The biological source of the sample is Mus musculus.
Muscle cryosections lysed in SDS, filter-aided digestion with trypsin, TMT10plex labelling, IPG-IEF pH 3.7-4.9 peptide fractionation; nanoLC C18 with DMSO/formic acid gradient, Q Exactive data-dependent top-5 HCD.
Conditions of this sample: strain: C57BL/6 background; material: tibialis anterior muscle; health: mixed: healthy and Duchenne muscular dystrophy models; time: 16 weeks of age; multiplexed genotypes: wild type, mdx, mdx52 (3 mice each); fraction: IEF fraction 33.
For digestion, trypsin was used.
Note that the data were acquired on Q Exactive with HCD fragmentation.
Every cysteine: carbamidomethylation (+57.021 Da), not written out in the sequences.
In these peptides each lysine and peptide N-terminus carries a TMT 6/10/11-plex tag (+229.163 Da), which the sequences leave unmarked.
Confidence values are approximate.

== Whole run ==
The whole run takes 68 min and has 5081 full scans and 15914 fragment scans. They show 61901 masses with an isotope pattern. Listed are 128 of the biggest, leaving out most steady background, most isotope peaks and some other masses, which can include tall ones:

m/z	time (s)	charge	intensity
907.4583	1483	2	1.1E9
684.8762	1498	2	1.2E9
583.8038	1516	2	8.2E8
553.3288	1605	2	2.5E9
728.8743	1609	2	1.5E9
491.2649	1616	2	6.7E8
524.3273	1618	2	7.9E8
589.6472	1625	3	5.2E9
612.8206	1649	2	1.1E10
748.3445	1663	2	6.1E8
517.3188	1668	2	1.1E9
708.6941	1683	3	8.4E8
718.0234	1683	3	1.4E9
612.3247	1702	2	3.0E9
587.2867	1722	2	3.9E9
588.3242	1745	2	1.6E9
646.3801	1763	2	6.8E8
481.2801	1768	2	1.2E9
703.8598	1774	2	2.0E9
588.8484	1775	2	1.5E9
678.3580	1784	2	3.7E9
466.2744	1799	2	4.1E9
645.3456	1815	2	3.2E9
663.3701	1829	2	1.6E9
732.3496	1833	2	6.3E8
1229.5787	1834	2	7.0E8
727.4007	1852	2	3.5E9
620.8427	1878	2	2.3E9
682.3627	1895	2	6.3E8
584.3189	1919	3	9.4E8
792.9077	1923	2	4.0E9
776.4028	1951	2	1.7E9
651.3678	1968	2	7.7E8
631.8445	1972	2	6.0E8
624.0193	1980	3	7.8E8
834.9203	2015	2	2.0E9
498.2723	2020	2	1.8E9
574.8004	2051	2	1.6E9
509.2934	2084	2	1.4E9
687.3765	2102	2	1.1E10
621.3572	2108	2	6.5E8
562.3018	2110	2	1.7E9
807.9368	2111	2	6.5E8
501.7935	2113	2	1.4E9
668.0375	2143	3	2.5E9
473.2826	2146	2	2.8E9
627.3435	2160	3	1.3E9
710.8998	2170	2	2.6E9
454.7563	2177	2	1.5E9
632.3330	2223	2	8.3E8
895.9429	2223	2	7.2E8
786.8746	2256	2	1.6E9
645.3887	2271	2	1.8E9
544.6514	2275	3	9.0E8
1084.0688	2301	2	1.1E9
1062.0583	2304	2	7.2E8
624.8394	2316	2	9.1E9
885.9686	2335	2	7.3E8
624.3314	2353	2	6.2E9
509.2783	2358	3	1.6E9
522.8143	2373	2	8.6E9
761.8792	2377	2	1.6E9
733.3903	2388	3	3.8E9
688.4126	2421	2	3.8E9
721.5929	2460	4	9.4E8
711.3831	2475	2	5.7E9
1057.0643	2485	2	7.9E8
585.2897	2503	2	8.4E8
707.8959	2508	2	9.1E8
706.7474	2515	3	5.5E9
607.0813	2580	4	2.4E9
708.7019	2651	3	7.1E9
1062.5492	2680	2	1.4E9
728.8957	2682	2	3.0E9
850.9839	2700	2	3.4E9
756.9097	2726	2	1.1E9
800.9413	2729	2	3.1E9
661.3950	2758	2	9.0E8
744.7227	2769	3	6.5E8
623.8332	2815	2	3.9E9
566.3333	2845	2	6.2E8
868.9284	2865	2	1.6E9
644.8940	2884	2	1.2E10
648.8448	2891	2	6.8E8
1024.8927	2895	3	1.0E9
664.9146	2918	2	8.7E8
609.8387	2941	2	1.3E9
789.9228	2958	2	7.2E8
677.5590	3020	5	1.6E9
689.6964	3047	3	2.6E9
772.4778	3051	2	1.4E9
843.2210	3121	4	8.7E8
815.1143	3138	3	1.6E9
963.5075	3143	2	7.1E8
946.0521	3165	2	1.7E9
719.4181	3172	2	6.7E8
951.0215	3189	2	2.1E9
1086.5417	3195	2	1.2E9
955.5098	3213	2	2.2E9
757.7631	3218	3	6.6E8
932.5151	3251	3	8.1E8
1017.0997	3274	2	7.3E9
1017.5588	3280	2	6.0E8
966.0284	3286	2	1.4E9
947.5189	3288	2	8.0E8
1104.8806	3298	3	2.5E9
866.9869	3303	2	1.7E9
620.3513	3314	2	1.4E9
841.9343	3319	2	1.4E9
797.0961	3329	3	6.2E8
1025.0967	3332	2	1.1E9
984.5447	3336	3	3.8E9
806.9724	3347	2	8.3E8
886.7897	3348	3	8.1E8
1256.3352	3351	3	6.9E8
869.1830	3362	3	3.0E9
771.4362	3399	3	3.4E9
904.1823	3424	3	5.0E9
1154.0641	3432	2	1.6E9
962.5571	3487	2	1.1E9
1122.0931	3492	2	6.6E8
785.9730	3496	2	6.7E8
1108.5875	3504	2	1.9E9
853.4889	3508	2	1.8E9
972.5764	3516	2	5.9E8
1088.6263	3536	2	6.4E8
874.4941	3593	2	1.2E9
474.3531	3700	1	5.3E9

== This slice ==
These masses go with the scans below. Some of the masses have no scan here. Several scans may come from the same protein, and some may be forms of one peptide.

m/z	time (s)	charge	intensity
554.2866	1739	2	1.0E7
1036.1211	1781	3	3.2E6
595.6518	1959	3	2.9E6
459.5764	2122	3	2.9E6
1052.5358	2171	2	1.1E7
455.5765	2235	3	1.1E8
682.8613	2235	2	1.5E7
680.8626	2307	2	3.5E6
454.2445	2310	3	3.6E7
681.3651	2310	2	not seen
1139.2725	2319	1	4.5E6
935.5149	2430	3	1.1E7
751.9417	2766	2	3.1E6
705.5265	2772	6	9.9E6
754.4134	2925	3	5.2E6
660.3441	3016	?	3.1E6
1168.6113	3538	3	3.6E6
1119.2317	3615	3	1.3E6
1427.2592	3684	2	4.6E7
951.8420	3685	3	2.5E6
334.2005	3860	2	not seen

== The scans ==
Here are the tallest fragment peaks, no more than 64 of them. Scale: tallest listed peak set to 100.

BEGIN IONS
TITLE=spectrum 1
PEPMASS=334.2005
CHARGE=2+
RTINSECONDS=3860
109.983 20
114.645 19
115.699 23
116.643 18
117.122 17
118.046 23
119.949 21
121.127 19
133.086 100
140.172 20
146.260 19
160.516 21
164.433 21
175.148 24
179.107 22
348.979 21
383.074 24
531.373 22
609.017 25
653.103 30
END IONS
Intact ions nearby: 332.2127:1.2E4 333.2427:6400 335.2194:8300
Proposed peptide: none found

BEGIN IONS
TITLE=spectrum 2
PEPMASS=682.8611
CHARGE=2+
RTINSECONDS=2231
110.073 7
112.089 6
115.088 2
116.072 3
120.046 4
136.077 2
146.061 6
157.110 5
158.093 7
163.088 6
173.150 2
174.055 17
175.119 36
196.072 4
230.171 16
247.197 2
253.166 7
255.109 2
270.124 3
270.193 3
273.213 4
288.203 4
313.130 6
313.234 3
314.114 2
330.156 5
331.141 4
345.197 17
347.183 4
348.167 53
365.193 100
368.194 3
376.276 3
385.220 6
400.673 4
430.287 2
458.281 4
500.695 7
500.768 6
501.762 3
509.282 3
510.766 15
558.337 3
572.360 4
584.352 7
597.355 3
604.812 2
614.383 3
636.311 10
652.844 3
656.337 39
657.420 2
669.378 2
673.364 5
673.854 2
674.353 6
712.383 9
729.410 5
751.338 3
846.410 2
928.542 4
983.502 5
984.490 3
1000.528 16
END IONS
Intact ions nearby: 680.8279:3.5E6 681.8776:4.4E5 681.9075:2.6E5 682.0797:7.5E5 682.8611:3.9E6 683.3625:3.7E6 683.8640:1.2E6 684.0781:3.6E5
Proposed peptide: DLRDVGDW[Trp->Kynurenin]R
Estimated probability: 90%
Protein: Troponin I, fast skeletal muscle (Tnni2, P13412)
Identified fragments:
mz,ion
112.089,immonium R-NH3
157.110,y1-H2O
158.093,y1-NH3
175.119,y1
230.171,whole tag
270.193,internal LR
345.197,b1
347.183,y2-H2O
348.167,y2-NH3
365.193,y2
385.220,internal LRD
430.287,a2
458.281,b2
500.768,b7(2+)
501.762,y8-H2O(2+)
510.766,y8(2+)
597.355,b3-NH3
614.383,b3
636.311,y5
673.854,parent-H2O(2+)
674.353,parent-NH3(2+)
712.383,b4-NH3
729.410,b4
751.338,y6
983.502,b7-NH3
1000.528,b7

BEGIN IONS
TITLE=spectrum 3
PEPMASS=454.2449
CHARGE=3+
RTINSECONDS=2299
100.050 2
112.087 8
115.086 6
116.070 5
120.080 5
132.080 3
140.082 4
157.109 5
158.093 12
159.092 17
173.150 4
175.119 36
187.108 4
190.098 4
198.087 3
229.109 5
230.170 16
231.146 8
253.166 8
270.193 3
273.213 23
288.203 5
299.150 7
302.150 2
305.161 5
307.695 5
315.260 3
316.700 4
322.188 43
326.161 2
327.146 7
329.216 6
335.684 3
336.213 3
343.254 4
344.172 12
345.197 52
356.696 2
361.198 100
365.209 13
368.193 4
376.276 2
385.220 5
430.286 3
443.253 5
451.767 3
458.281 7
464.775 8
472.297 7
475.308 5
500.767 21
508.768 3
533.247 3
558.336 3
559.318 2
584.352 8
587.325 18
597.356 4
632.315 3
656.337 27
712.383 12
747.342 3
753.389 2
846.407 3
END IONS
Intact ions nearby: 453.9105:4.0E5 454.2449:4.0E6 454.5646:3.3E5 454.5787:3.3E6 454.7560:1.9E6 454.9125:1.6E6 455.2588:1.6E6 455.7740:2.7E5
Against scan 2, this peptide measures about 3.99 Da lighter. Shared peaks include that scan's b1, b2, b7(2+) and y1. Moved by the same mass, divided by the ion's charge: scan 2's y2 to 361.198, y5 to 632.315, y6 to 747.342, y8(2+) to 508.768.
Proposed peptide: DLRDVGDWR
Estimated probability: 99%
Protein: Troponin I, fast skeletal muscle (Tnni2, P13412)
Identified fragments:
mz,ion
112.087,immonium R-NH3
157.109,y1-H2O
158.093,y1-NH3
159.092,immonium W
175.119,y1
230.170,whole tag
270.193,internal LR
307.695,b3(2+)
344.172,y2-NH3
345.197,b1
356.696,b4-NH3(2+)
361.198,y2
365.209,b4(2+)
385.220,internal LRD
430.286,a2
443.253,b6(2+)
458.281,b2
500.767,b7(2+)
508.768,y8(2+)
533.247,y4
597.356,b3-NH3
632.315,y5
712.383,b4-NH3
747.342,y6

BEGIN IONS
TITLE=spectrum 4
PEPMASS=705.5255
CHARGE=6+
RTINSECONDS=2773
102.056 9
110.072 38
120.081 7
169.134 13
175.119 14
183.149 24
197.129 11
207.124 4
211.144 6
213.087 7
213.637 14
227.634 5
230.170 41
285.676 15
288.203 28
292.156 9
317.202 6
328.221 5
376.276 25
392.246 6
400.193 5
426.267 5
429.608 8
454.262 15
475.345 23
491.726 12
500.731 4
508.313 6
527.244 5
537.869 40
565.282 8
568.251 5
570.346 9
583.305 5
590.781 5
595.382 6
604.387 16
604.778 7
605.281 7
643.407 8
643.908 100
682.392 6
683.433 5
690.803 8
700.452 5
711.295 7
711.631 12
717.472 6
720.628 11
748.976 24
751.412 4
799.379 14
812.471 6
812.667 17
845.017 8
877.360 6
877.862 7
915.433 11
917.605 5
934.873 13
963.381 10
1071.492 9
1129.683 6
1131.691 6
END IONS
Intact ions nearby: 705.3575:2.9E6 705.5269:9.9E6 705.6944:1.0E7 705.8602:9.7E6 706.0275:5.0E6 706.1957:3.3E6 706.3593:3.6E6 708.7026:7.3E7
Proposed peptide: no reliable match

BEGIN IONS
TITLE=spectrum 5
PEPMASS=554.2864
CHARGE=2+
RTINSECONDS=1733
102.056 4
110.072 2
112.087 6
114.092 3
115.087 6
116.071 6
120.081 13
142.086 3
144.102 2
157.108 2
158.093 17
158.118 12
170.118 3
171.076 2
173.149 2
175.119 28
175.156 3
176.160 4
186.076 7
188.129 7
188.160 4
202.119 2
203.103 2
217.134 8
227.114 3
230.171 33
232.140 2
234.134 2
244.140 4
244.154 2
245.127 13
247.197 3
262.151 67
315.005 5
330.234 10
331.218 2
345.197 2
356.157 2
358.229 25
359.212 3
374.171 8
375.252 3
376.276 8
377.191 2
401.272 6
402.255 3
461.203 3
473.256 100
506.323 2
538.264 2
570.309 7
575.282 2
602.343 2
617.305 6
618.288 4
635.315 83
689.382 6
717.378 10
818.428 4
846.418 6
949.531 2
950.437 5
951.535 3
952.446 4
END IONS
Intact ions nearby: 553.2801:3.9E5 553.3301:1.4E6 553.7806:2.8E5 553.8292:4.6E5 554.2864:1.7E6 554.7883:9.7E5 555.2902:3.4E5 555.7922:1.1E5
Proposed peptide: QDPFESR
Estimated probability: 98%
Protein: Oxysterol-binding protein-related protein 11 (Osbpl11, Q8CI95)
Identified fragments:
mz,ion
102.056,immonium E
112.087,immonium R-NH3
120.081,immonium F
157.108,y1-H2O
158.093,y1-NH3
175.119,y1
230.171,whole tag
244.140,y2-H2O
245.127,y2-NH3
262.151,y2
330.234,a1
358.229,b1
374.171,y3-NH3
461.203,internal PFES
473.256,b2
538.264,y4
570.309,b3
617.305,y5-H2O
618.288,y5-NH3
635.315,y5
689.382,a4
717.378,b4
818.428,a5
846.418,b5

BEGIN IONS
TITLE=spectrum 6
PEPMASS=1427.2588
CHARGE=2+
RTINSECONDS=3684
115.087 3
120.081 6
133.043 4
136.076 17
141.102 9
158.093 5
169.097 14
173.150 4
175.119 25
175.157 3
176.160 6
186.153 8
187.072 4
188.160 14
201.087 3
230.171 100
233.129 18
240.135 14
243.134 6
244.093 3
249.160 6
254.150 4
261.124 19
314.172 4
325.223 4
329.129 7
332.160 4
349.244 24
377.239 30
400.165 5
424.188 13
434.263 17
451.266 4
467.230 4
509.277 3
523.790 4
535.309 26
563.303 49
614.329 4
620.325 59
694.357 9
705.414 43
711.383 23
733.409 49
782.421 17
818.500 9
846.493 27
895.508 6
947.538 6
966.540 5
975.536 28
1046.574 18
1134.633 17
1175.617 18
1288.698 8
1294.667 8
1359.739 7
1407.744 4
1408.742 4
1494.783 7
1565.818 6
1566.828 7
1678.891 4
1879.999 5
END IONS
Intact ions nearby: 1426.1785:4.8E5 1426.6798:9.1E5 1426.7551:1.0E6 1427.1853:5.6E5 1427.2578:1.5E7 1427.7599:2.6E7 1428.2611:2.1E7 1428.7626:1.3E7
Proposed peptide: FGEGLLEAELASLCPAAIAPYYLR
Estimated probability: 99%
Protein: Heat shock protein beta-6 (Hspb6, Q5EBG6)
Identified fragments:
mz,ion
120.081,immonium F
133.043,immonium C(cam)
136.076,immonium Y
141.102,internal PA-CO
158.093,y1-NH3
169.097,internal PA
175.119,y1
187.072,internal GE
201.087,internal EA
230.171,whole tag
233.129,internal PY-CO
240.135,internal PAA
243.134,internal LE
244.093,internal GEG
261.124,internal PY
314.172,internal LEA
329.129,internal CPA
332.160,internal APY
349.244,a1
377.239,b1
400.165,internal CPAA
424.188,internal PYY
434.263,b2
451.266,y3
535.309,a3
563.303,b3
614.329,y4
620.325,b4
694.357,y5-NH3
705.414,a5
711.383,y5
733.409,b5
782.421,y6
818.500,a6
846.493,b6
895.508,y7
947.538,a7
966.540,y8
975.536,b7
1046.574,b8
1134.633,y10
1175.617,b9
1288.698,b10
1294.667,y11
1359.739,b11
1407.744,y12
1408.742,y12+i
1494.783,y13
1565.818,y14
1566.828,y14+i
1678.891,y15

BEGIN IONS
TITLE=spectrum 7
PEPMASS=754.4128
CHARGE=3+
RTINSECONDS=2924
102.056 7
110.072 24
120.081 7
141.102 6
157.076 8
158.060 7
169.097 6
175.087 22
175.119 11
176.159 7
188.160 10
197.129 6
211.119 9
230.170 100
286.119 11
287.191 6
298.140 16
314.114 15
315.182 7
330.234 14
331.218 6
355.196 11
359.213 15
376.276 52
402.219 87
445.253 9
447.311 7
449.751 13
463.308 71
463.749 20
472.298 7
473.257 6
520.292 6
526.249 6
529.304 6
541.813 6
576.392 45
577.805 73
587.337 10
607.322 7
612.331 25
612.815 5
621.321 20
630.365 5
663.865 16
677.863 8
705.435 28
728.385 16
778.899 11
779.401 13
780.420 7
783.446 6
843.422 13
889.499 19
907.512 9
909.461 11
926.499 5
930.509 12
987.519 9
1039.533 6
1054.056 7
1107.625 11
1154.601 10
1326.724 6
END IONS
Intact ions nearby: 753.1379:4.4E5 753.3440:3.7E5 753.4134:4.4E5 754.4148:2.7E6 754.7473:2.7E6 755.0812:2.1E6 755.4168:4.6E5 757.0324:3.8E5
Proposed peptide: GDARPAEIDSLW[Oxidation]EISK
Estimated probability: 90%
Protein: NADH dehydrogenase [ubiquinone] flavoprotein 1, mitochondrial (Ndufv1, Q91YT0)
Identified fragments:
mz,ion
102.056,immonium E
141.102,internal PA-CO
169.097,internal PA
230.170,whole tag
287.191,b1
298.140,internal PAE
315.182,b4(2+)
355.196,b5-NH3(2+)
376.276,y1
402.219,b2
463.308,y2
463.749,b7(2+)
473.257,b3
520.292,b8(2+)
526.249,internal PAEID
576.392,y3
577.805,b9(2+)
612.331,b4-NH3
621.321,b10(2+)
677.863,b11(2+)
705.435,y4
778.899,b12(2+)
779.401,b12(2+)+i
780.420,b6-NH3
843.422,b13(2+)
889.499,y5-H2O
907.512,y5
909.461,b7-NH3
930.509,y14(2+)
1107.625,y7
1154.601,b9

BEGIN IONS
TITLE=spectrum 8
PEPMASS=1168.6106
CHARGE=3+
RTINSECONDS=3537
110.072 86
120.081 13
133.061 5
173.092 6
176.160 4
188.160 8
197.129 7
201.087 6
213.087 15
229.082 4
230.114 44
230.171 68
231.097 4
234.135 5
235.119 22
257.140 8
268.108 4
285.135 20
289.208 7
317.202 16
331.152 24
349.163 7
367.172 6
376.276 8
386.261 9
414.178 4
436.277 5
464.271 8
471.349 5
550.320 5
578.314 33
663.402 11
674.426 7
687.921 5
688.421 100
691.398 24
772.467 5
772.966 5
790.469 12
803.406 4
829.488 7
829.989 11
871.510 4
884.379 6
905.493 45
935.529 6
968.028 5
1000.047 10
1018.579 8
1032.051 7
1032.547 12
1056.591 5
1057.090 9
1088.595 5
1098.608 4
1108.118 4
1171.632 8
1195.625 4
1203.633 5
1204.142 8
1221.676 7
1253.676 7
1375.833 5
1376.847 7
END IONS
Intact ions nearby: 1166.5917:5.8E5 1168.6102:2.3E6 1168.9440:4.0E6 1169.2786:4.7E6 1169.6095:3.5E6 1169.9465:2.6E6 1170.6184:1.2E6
Proposed peptide: SFNIVDIKPANM[Oxidation]EELTEVITAAEFHPN
Estimated probability: 99%
Protein: Serine/threonine-protein phosphatase 2A 55 kDa regulatory subunit B alpha isoform (Ppp2r2a, Q6P1F6)
Identified fragments:
mz,ion
110.072,immonium H
120.081,immonium F
133.061,y1
173.092,internal TA
201.087,internal AE
213.087,y2-NH3
230.114,y2
230.171,whole tag
231.097,internal TE
235.119,internal HP
257.140,internal FH-CO
285.135,internal FH
289.208,a1
317.202,b1
349.163,y3-H2O
367.172,y3
414.178,internal EFH
436.277,a2
464.271,b2
471.349,internal IK
550.320,a3
578.314,b3
663.402,a4
688.421,b8(2+)
691.398,b4
772.467,b10(2+)
772.966,b10(2+)+i
790.469,b5
829.488,b11(2+)
829.989,b11(2+)+i
905.493,b6
1018.579,b7
1032.051,b14(2+)
1032.547,b14(2+)+i
1088.595,b15(2+)
1203.633,b17(2+)
1204.142,b17(2+)+i
1375.833,b8
1376.847,b8+i

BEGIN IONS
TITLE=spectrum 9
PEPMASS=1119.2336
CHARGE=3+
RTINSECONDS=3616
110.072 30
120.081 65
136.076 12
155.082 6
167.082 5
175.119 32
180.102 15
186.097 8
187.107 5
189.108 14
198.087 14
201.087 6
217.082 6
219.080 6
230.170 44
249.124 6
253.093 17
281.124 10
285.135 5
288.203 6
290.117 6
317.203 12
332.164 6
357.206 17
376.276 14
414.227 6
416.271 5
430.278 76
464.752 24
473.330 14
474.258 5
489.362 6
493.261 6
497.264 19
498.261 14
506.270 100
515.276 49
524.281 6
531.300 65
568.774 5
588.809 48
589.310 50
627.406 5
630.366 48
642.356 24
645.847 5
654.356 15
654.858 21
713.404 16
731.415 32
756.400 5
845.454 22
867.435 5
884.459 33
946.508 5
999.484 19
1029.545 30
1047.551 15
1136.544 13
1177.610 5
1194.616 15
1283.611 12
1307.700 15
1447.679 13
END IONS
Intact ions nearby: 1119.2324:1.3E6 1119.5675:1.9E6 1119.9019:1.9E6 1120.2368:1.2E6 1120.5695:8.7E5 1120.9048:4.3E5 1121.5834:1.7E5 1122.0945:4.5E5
Proposed peptide: SVDVTNTTFLLM[Oxidation]AASIYFHDQNPDAALR
Estimated probability: 99%
Protein: Coatomer subunit epsilon (Cope, O89079)
Identified fragments:
mz,ion
110.072,immonium H
120.081,immonium F
136.076,immonium Y
175.119,y1
219.080,internal M[Oxidation]A
230.170,whole tag
249.124,internal TF
253.093,internal HD
285.135,internal FH
288.203,y2
290.117,internal M[Oxidation]AA
317.203,b1
332.164,internal LM[Oxidation]A
416.271,b2
430.278,y4
531.300,b3
568.774,y10(2+)
630.366,b4
642.356,y6
713.404,b5-H2O
731.415,b5
756.400,y7
845.454,b6
867.435,y8-NH3
884.459,y8
946.508,b7
999.484,y9
1029.545,b8-H2O
1047.551,b8
1136.544,y10
1194.616,b9
1283.611,y11
1307.700,b10

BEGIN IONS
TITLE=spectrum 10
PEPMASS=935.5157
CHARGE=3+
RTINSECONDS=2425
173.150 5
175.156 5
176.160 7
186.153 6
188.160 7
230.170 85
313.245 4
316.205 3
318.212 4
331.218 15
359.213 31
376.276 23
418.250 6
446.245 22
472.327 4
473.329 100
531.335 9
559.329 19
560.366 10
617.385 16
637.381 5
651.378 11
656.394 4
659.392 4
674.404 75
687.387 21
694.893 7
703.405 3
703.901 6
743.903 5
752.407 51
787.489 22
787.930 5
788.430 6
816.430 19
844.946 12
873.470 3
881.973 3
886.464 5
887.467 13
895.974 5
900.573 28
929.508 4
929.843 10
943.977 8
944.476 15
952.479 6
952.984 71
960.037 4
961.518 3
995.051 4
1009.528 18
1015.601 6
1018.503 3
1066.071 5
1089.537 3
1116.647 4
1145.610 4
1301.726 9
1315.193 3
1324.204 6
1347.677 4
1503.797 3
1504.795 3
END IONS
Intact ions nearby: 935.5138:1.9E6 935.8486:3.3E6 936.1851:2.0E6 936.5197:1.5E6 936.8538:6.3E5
Proposed peptide: ESLQEAGKSDANTDLIGGSPK
Estimated probability: 99%
Protein: Monocarboxylate transporter 1 (Slc16a1, P53986)
Identified fragments:
mz,ion
230.170,whole tag
331.218,a1
359.213,b1
376.276,y1
418.250,a2
446.245,b2
473.329,y2
531.335,a3
559.329,b3
560.366,y3
617.385,y4
651.378,b8(2+)
656.394,y5-H2O
659.392,a4
674.404,y5
687.387,b4
694.893,b9(2+)
752.407,b10(2+)
787.489,y6
787.930,b11(2+)
788.430,b11(2+)+i
816.430,b5
844.946,b12(2+)
886.464,b13-H2O(2+)
887.467,b6
900.573,y7
929.508,parent-H2O(3+)
929.843,parent-NH3(3+)
943.977,b14-H2O(2+)
944.476,b14-H2O(2+)+i
952.984,b14(2+)
995.051,y16(2+)
1009.528,b15(2+)
1015.601,y8
1066.071,b16(2+)
1116.647,y9
1503.797,b10
1504.795,b10+i

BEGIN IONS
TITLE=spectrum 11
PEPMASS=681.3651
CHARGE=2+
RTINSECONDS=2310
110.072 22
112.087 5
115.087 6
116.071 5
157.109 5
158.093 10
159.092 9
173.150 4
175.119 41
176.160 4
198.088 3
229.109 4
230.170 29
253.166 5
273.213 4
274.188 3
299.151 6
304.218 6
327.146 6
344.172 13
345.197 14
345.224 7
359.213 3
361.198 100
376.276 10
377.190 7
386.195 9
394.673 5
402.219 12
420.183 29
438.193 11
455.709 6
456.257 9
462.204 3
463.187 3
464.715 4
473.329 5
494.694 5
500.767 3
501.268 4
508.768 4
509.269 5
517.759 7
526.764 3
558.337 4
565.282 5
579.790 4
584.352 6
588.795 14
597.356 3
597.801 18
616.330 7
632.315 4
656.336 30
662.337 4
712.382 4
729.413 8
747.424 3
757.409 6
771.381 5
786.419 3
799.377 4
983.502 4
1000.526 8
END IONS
Proposed peptide: DLRDVGDWR via the M+1 peak
Estimated probability: 95%
Protein: Troponin I, fast skeletal muscle (Tnni2, P13412)
Identified fragments:
mz,ion
112.087,immonium R-NH3
157.109,y1-H2O
158.093,y1-NH3
159.092,immonium W
175.119,y1
230.170,whole tag
344.172,y2-NH3
345.197,b1
361.198,y2
500.767,b7(2+)
501.268,b7(2+)+i
508.768,y8(2+)
509.269,y8(2+)+i
597.356,b3-NH3
632.315,y5
712.382,b4-NH3
729.413,b4
983.502,b7-NH3
1000.526,b7

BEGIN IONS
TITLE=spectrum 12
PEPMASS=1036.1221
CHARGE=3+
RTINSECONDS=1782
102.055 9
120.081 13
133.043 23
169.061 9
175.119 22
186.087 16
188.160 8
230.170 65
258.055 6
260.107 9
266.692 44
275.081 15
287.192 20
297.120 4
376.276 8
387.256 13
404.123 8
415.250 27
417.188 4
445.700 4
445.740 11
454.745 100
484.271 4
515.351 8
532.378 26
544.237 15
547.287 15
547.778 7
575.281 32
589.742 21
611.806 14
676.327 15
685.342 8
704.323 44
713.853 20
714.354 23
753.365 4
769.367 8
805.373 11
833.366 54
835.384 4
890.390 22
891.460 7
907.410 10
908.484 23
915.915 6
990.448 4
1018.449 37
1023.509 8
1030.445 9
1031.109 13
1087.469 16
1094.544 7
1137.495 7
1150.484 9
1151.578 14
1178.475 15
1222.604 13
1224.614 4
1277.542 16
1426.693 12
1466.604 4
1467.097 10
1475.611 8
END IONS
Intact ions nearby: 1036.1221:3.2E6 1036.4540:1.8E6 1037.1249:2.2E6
Proposed peptide: GQCEEGQCVCNEGFAGADCSEKR
Estimated probability: 99%
Protein: Tenascin (Tnc, Q80YX1)
Identified fragments:
mz,ion
102.055,immonium E
120.081,immonium F
133.043,immonium C(cam)
175.119,y1
186.087,internal GQ
230.170,whole tag
260.107,internal CV
266.692,y2(2+)
275.081,internal CN
287.192,b1
387.256,a2
404.123,internal CNE
415.250,b2
445.740,y5-H2O(2+)
454.745,y5(2+)
515.351,y2-NH3
532.378,y2
547.287,a3
547.778,y7(2+)
575.281,b3
611.806,y9(2+)
676.327,a4
685.342,y10(2+)
704.323,b4
713.853,y11(2+)
714.354,y11(2+)+i
769.367,y12-H2O(2+)
805.373,a5
833.366,b5
890.390,b6
891.460,y5-NH3
908.484,y5
990.448,a7
1018.449,b7
1023.509,y6
1030.445,parent-NH3(3+)
1094.544,y7
1137.495,y18(2+)
1150.484,a8
1151.578,y8
1178.475,b8
1222.604,y9
1277.542,b9
1426.693,y11

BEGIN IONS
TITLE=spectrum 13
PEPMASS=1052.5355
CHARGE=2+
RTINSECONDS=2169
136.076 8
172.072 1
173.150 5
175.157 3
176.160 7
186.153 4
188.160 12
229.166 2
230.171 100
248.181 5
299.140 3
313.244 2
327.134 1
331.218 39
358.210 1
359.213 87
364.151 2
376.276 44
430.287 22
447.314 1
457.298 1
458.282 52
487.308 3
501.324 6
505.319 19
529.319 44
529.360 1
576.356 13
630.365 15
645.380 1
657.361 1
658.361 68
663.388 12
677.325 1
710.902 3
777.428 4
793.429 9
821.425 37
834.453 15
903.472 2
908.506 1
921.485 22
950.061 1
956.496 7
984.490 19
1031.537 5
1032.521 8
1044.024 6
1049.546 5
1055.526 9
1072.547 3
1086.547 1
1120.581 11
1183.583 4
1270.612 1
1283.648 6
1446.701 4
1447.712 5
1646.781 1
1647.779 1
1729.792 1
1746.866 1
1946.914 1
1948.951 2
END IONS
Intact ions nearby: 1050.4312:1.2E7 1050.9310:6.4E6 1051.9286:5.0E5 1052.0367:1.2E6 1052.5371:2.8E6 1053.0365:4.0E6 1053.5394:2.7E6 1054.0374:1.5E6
Proposed peptide: EVAEYYAQSGNSAEK
Estimated probability: 99%
Protein: Acyl-CoA dehydrogenase family member 11 (Acad11, Q80XL6)
Identified fragments:
mz,ion
136.076,immonium Y
172.072,internal GN
230.171,whole tag
299.140,internal YY-CO
327.134,internal YY
331.218,a1
359.213,b1
364.151,internal AEY
376.276,y1
430.287,a2
458.282,b2
487.308,y2-H2O
501.324,a3
505.319,y2
529.319,b3
576.356,y3
630.365,a4
645.380,y4-H2O
658.361,b4
663.388,y4
777.428,y5
793.429,a5
821.425,b5
834.453,y6
903.472,y7-H2O
921.485,y7
956.496,a6
984.490,b6
1031.537,y8-H2O
1032.521,y8-NH3
1044.024,parent-NH3(2+)
1049.546,y8
1055.526,b7
1120.581,y9
1183.583,b8
1270.612,b9
1283.648,y10
1446.701,y11
1447.712,y11+i
1646.781,y13
1647.779,y13+i

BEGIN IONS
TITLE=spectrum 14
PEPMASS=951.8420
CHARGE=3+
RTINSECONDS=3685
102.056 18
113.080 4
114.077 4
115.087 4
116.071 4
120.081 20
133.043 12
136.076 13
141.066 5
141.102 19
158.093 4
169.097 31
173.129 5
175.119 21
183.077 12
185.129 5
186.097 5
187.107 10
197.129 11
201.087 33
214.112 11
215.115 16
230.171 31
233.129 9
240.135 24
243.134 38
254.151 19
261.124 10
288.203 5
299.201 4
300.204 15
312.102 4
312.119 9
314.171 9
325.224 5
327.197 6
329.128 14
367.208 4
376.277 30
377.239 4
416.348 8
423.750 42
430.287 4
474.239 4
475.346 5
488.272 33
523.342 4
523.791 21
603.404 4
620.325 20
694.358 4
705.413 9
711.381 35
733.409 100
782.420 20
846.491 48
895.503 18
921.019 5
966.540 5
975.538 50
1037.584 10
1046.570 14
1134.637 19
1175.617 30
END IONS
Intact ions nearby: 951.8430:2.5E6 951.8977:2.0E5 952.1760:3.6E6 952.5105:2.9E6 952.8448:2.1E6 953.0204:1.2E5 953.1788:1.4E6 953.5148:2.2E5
The same neutral mass as scan 6, in a different charge state and at about the same time. The peaks in common include that scan's b8, b9, y1, y5, y6, y7, y8 and y10.
Proposed peptide: FGEGLLEAELASLCPAAIAPYYLR
Estimated probability: 99%
Protein: Heat shock protein beta-6 (Hspb6, Q5EBG6)
Identified fragments:
mz,ion
102.056,immonium E
120.081,immonium F
133.043,immonium C(cam)
136.076,immonium Y
141.102,internal PA-CO
158.093,y1-NH3
169.097,internal PA
175.119,y1
183.077,internal EA-H2O
185.129,internal LA
201.087,internal EA
230.171,whole tag
233.129,internal PY-CO
240.135,internal PAA
243.134,internal LE
261.124,internal PY
288.203,y2
314.171,internal LEA
329.128,internal CPA
377.239,b1
620.325,b4
694.358,y5-NH3
705.413,a5
711.381,y5
733.409,b5
782.420,y6
846.491,b6
895.503,y7
966.540,y8
975.538,b7
1037.584,y9
1046.570,b8
1134.637,y10
1175.617,b9

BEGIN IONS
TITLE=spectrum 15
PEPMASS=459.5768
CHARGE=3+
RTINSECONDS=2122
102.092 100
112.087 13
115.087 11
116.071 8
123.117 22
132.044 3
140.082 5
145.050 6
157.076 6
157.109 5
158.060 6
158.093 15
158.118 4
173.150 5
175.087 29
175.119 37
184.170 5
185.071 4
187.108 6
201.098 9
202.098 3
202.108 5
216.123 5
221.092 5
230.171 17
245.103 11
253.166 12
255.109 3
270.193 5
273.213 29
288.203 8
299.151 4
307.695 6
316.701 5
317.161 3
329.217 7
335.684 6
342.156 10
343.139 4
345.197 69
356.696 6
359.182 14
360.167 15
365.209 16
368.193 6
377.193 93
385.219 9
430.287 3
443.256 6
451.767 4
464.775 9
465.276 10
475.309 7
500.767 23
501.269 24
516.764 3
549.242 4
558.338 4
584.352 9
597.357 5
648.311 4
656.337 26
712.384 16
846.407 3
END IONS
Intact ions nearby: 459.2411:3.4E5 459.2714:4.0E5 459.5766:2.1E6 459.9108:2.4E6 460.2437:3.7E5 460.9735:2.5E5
Against scan 3, this peptide measures about 16.00 Da heavier. Recurring here: that scan's b1, b3(2+), b4(2+), b6(2+), b7(2+) and y1. Shifted by that mass, divided by the ion's charge: that scan's y2 to 377.193, y4 to 549.242, y5 to 648.311, y8(2+) to 516.764.
Proposed peptide: DLRDVGDW[Oxidation]R
Estimated probability: 90%
Protein: Troponin I, fast skeletal muscle (Tnni2, P13412)
Identified fragments:
mz,ion
112.087,immonium R-NH3
157.109,y1-H2O
158.093,y1-NH3
175.119,y1
230.171,whole tag
307.695,b3(2+)
345.197,b1
356.696,b4-NH3(2+)
359.182,y2-H2O
360.167,y2-NH3
365.209,b4(2+)
377.193,y2
385.219,internal LRD
430.287,a2
443.256,b6(2+)
500.767,b7(2+)
501.269,b7(2+)+i
516.764,y8(2+)
549.242,y4
597.357,b3-NH3
648.311,y5
712.384,b4-NH3

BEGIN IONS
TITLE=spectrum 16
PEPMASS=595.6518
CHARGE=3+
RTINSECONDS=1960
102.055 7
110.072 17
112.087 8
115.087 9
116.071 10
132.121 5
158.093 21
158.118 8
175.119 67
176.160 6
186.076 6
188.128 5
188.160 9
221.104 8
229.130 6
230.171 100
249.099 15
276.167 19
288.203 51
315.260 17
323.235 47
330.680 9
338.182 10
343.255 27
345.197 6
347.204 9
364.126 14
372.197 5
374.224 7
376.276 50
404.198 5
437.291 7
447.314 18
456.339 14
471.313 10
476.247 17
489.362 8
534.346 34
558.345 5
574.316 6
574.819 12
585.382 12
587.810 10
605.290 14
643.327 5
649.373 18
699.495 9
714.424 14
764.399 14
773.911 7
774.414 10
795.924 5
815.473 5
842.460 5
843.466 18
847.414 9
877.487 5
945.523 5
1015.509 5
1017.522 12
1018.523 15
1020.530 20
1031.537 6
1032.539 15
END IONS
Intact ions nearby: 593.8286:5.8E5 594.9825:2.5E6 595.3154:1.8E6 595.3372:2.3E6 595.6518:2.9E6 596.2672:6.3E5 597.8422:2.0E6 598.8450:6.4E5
Proposed peptide: unidentified

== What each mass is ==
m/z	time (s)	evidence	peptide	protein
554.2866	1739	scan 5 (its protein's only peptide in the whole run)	QDPFESR	Osbpl11 (rests on one peptide)
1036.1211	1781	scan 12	GQCEEGQCVCNEGFAGADCSEKR	Tnc
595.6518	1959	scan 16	not assigned	-
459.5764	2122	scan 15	DLRDVGDW[Oxidation]R	Tnni2
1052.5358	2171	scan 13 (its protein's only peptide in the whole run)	EVAEYYAQSGNSAEK	Acad11 (rests on one peptide)
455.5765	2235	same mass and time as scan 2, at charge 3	DLRDVGDW[Trp->Kynurenin]R	Tnni2
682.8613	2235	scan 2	DLRDVGDW[Trp->Kynurenin]R	Tnni2
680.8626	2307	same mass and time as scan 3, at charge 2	DLRDVGDWR	Tnni2
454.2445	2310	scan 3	DLRDVGDWR	Tnni2
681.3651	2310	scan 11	DLRDVGDWR via the M+1 peak	Tnni2
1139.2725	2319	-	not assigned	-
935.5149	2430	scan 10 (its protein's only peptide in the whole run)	ESLQEAGKSDANTDLIGGSPK	Slc16a1 (rests on one peptide)
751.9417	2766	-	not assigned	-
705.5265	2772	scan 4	not assigned	-
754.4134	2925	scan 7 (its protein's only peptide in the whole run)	GDARPAEIDSLW[Oxidation]EISK	Ndufv1 (rests on one peptide)
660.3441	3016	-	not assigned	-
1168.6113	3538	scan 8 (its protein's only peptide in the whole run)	SFNIVDIKPANM[Oxidation]EELTEVITAAEFHPN	Ppp2r2a (rests on one peptide)
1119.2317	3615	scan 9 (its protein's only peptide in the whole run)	SVDVTNTTFLLM[Oxidation]AASIYFHDQNPDAALR	Cope (rests on one peptide)
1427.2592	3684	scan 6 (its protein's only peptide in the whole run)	FGEGLLEAELASLCPAAIAPYYLR	Hspb6 (rests on one peptide)
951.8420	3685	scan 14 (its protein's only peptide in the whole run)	FGEGLLEAELASLCPAAIAPYYLR	Hspb6 (rests on one peptide)
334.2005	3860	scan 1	not assigned	-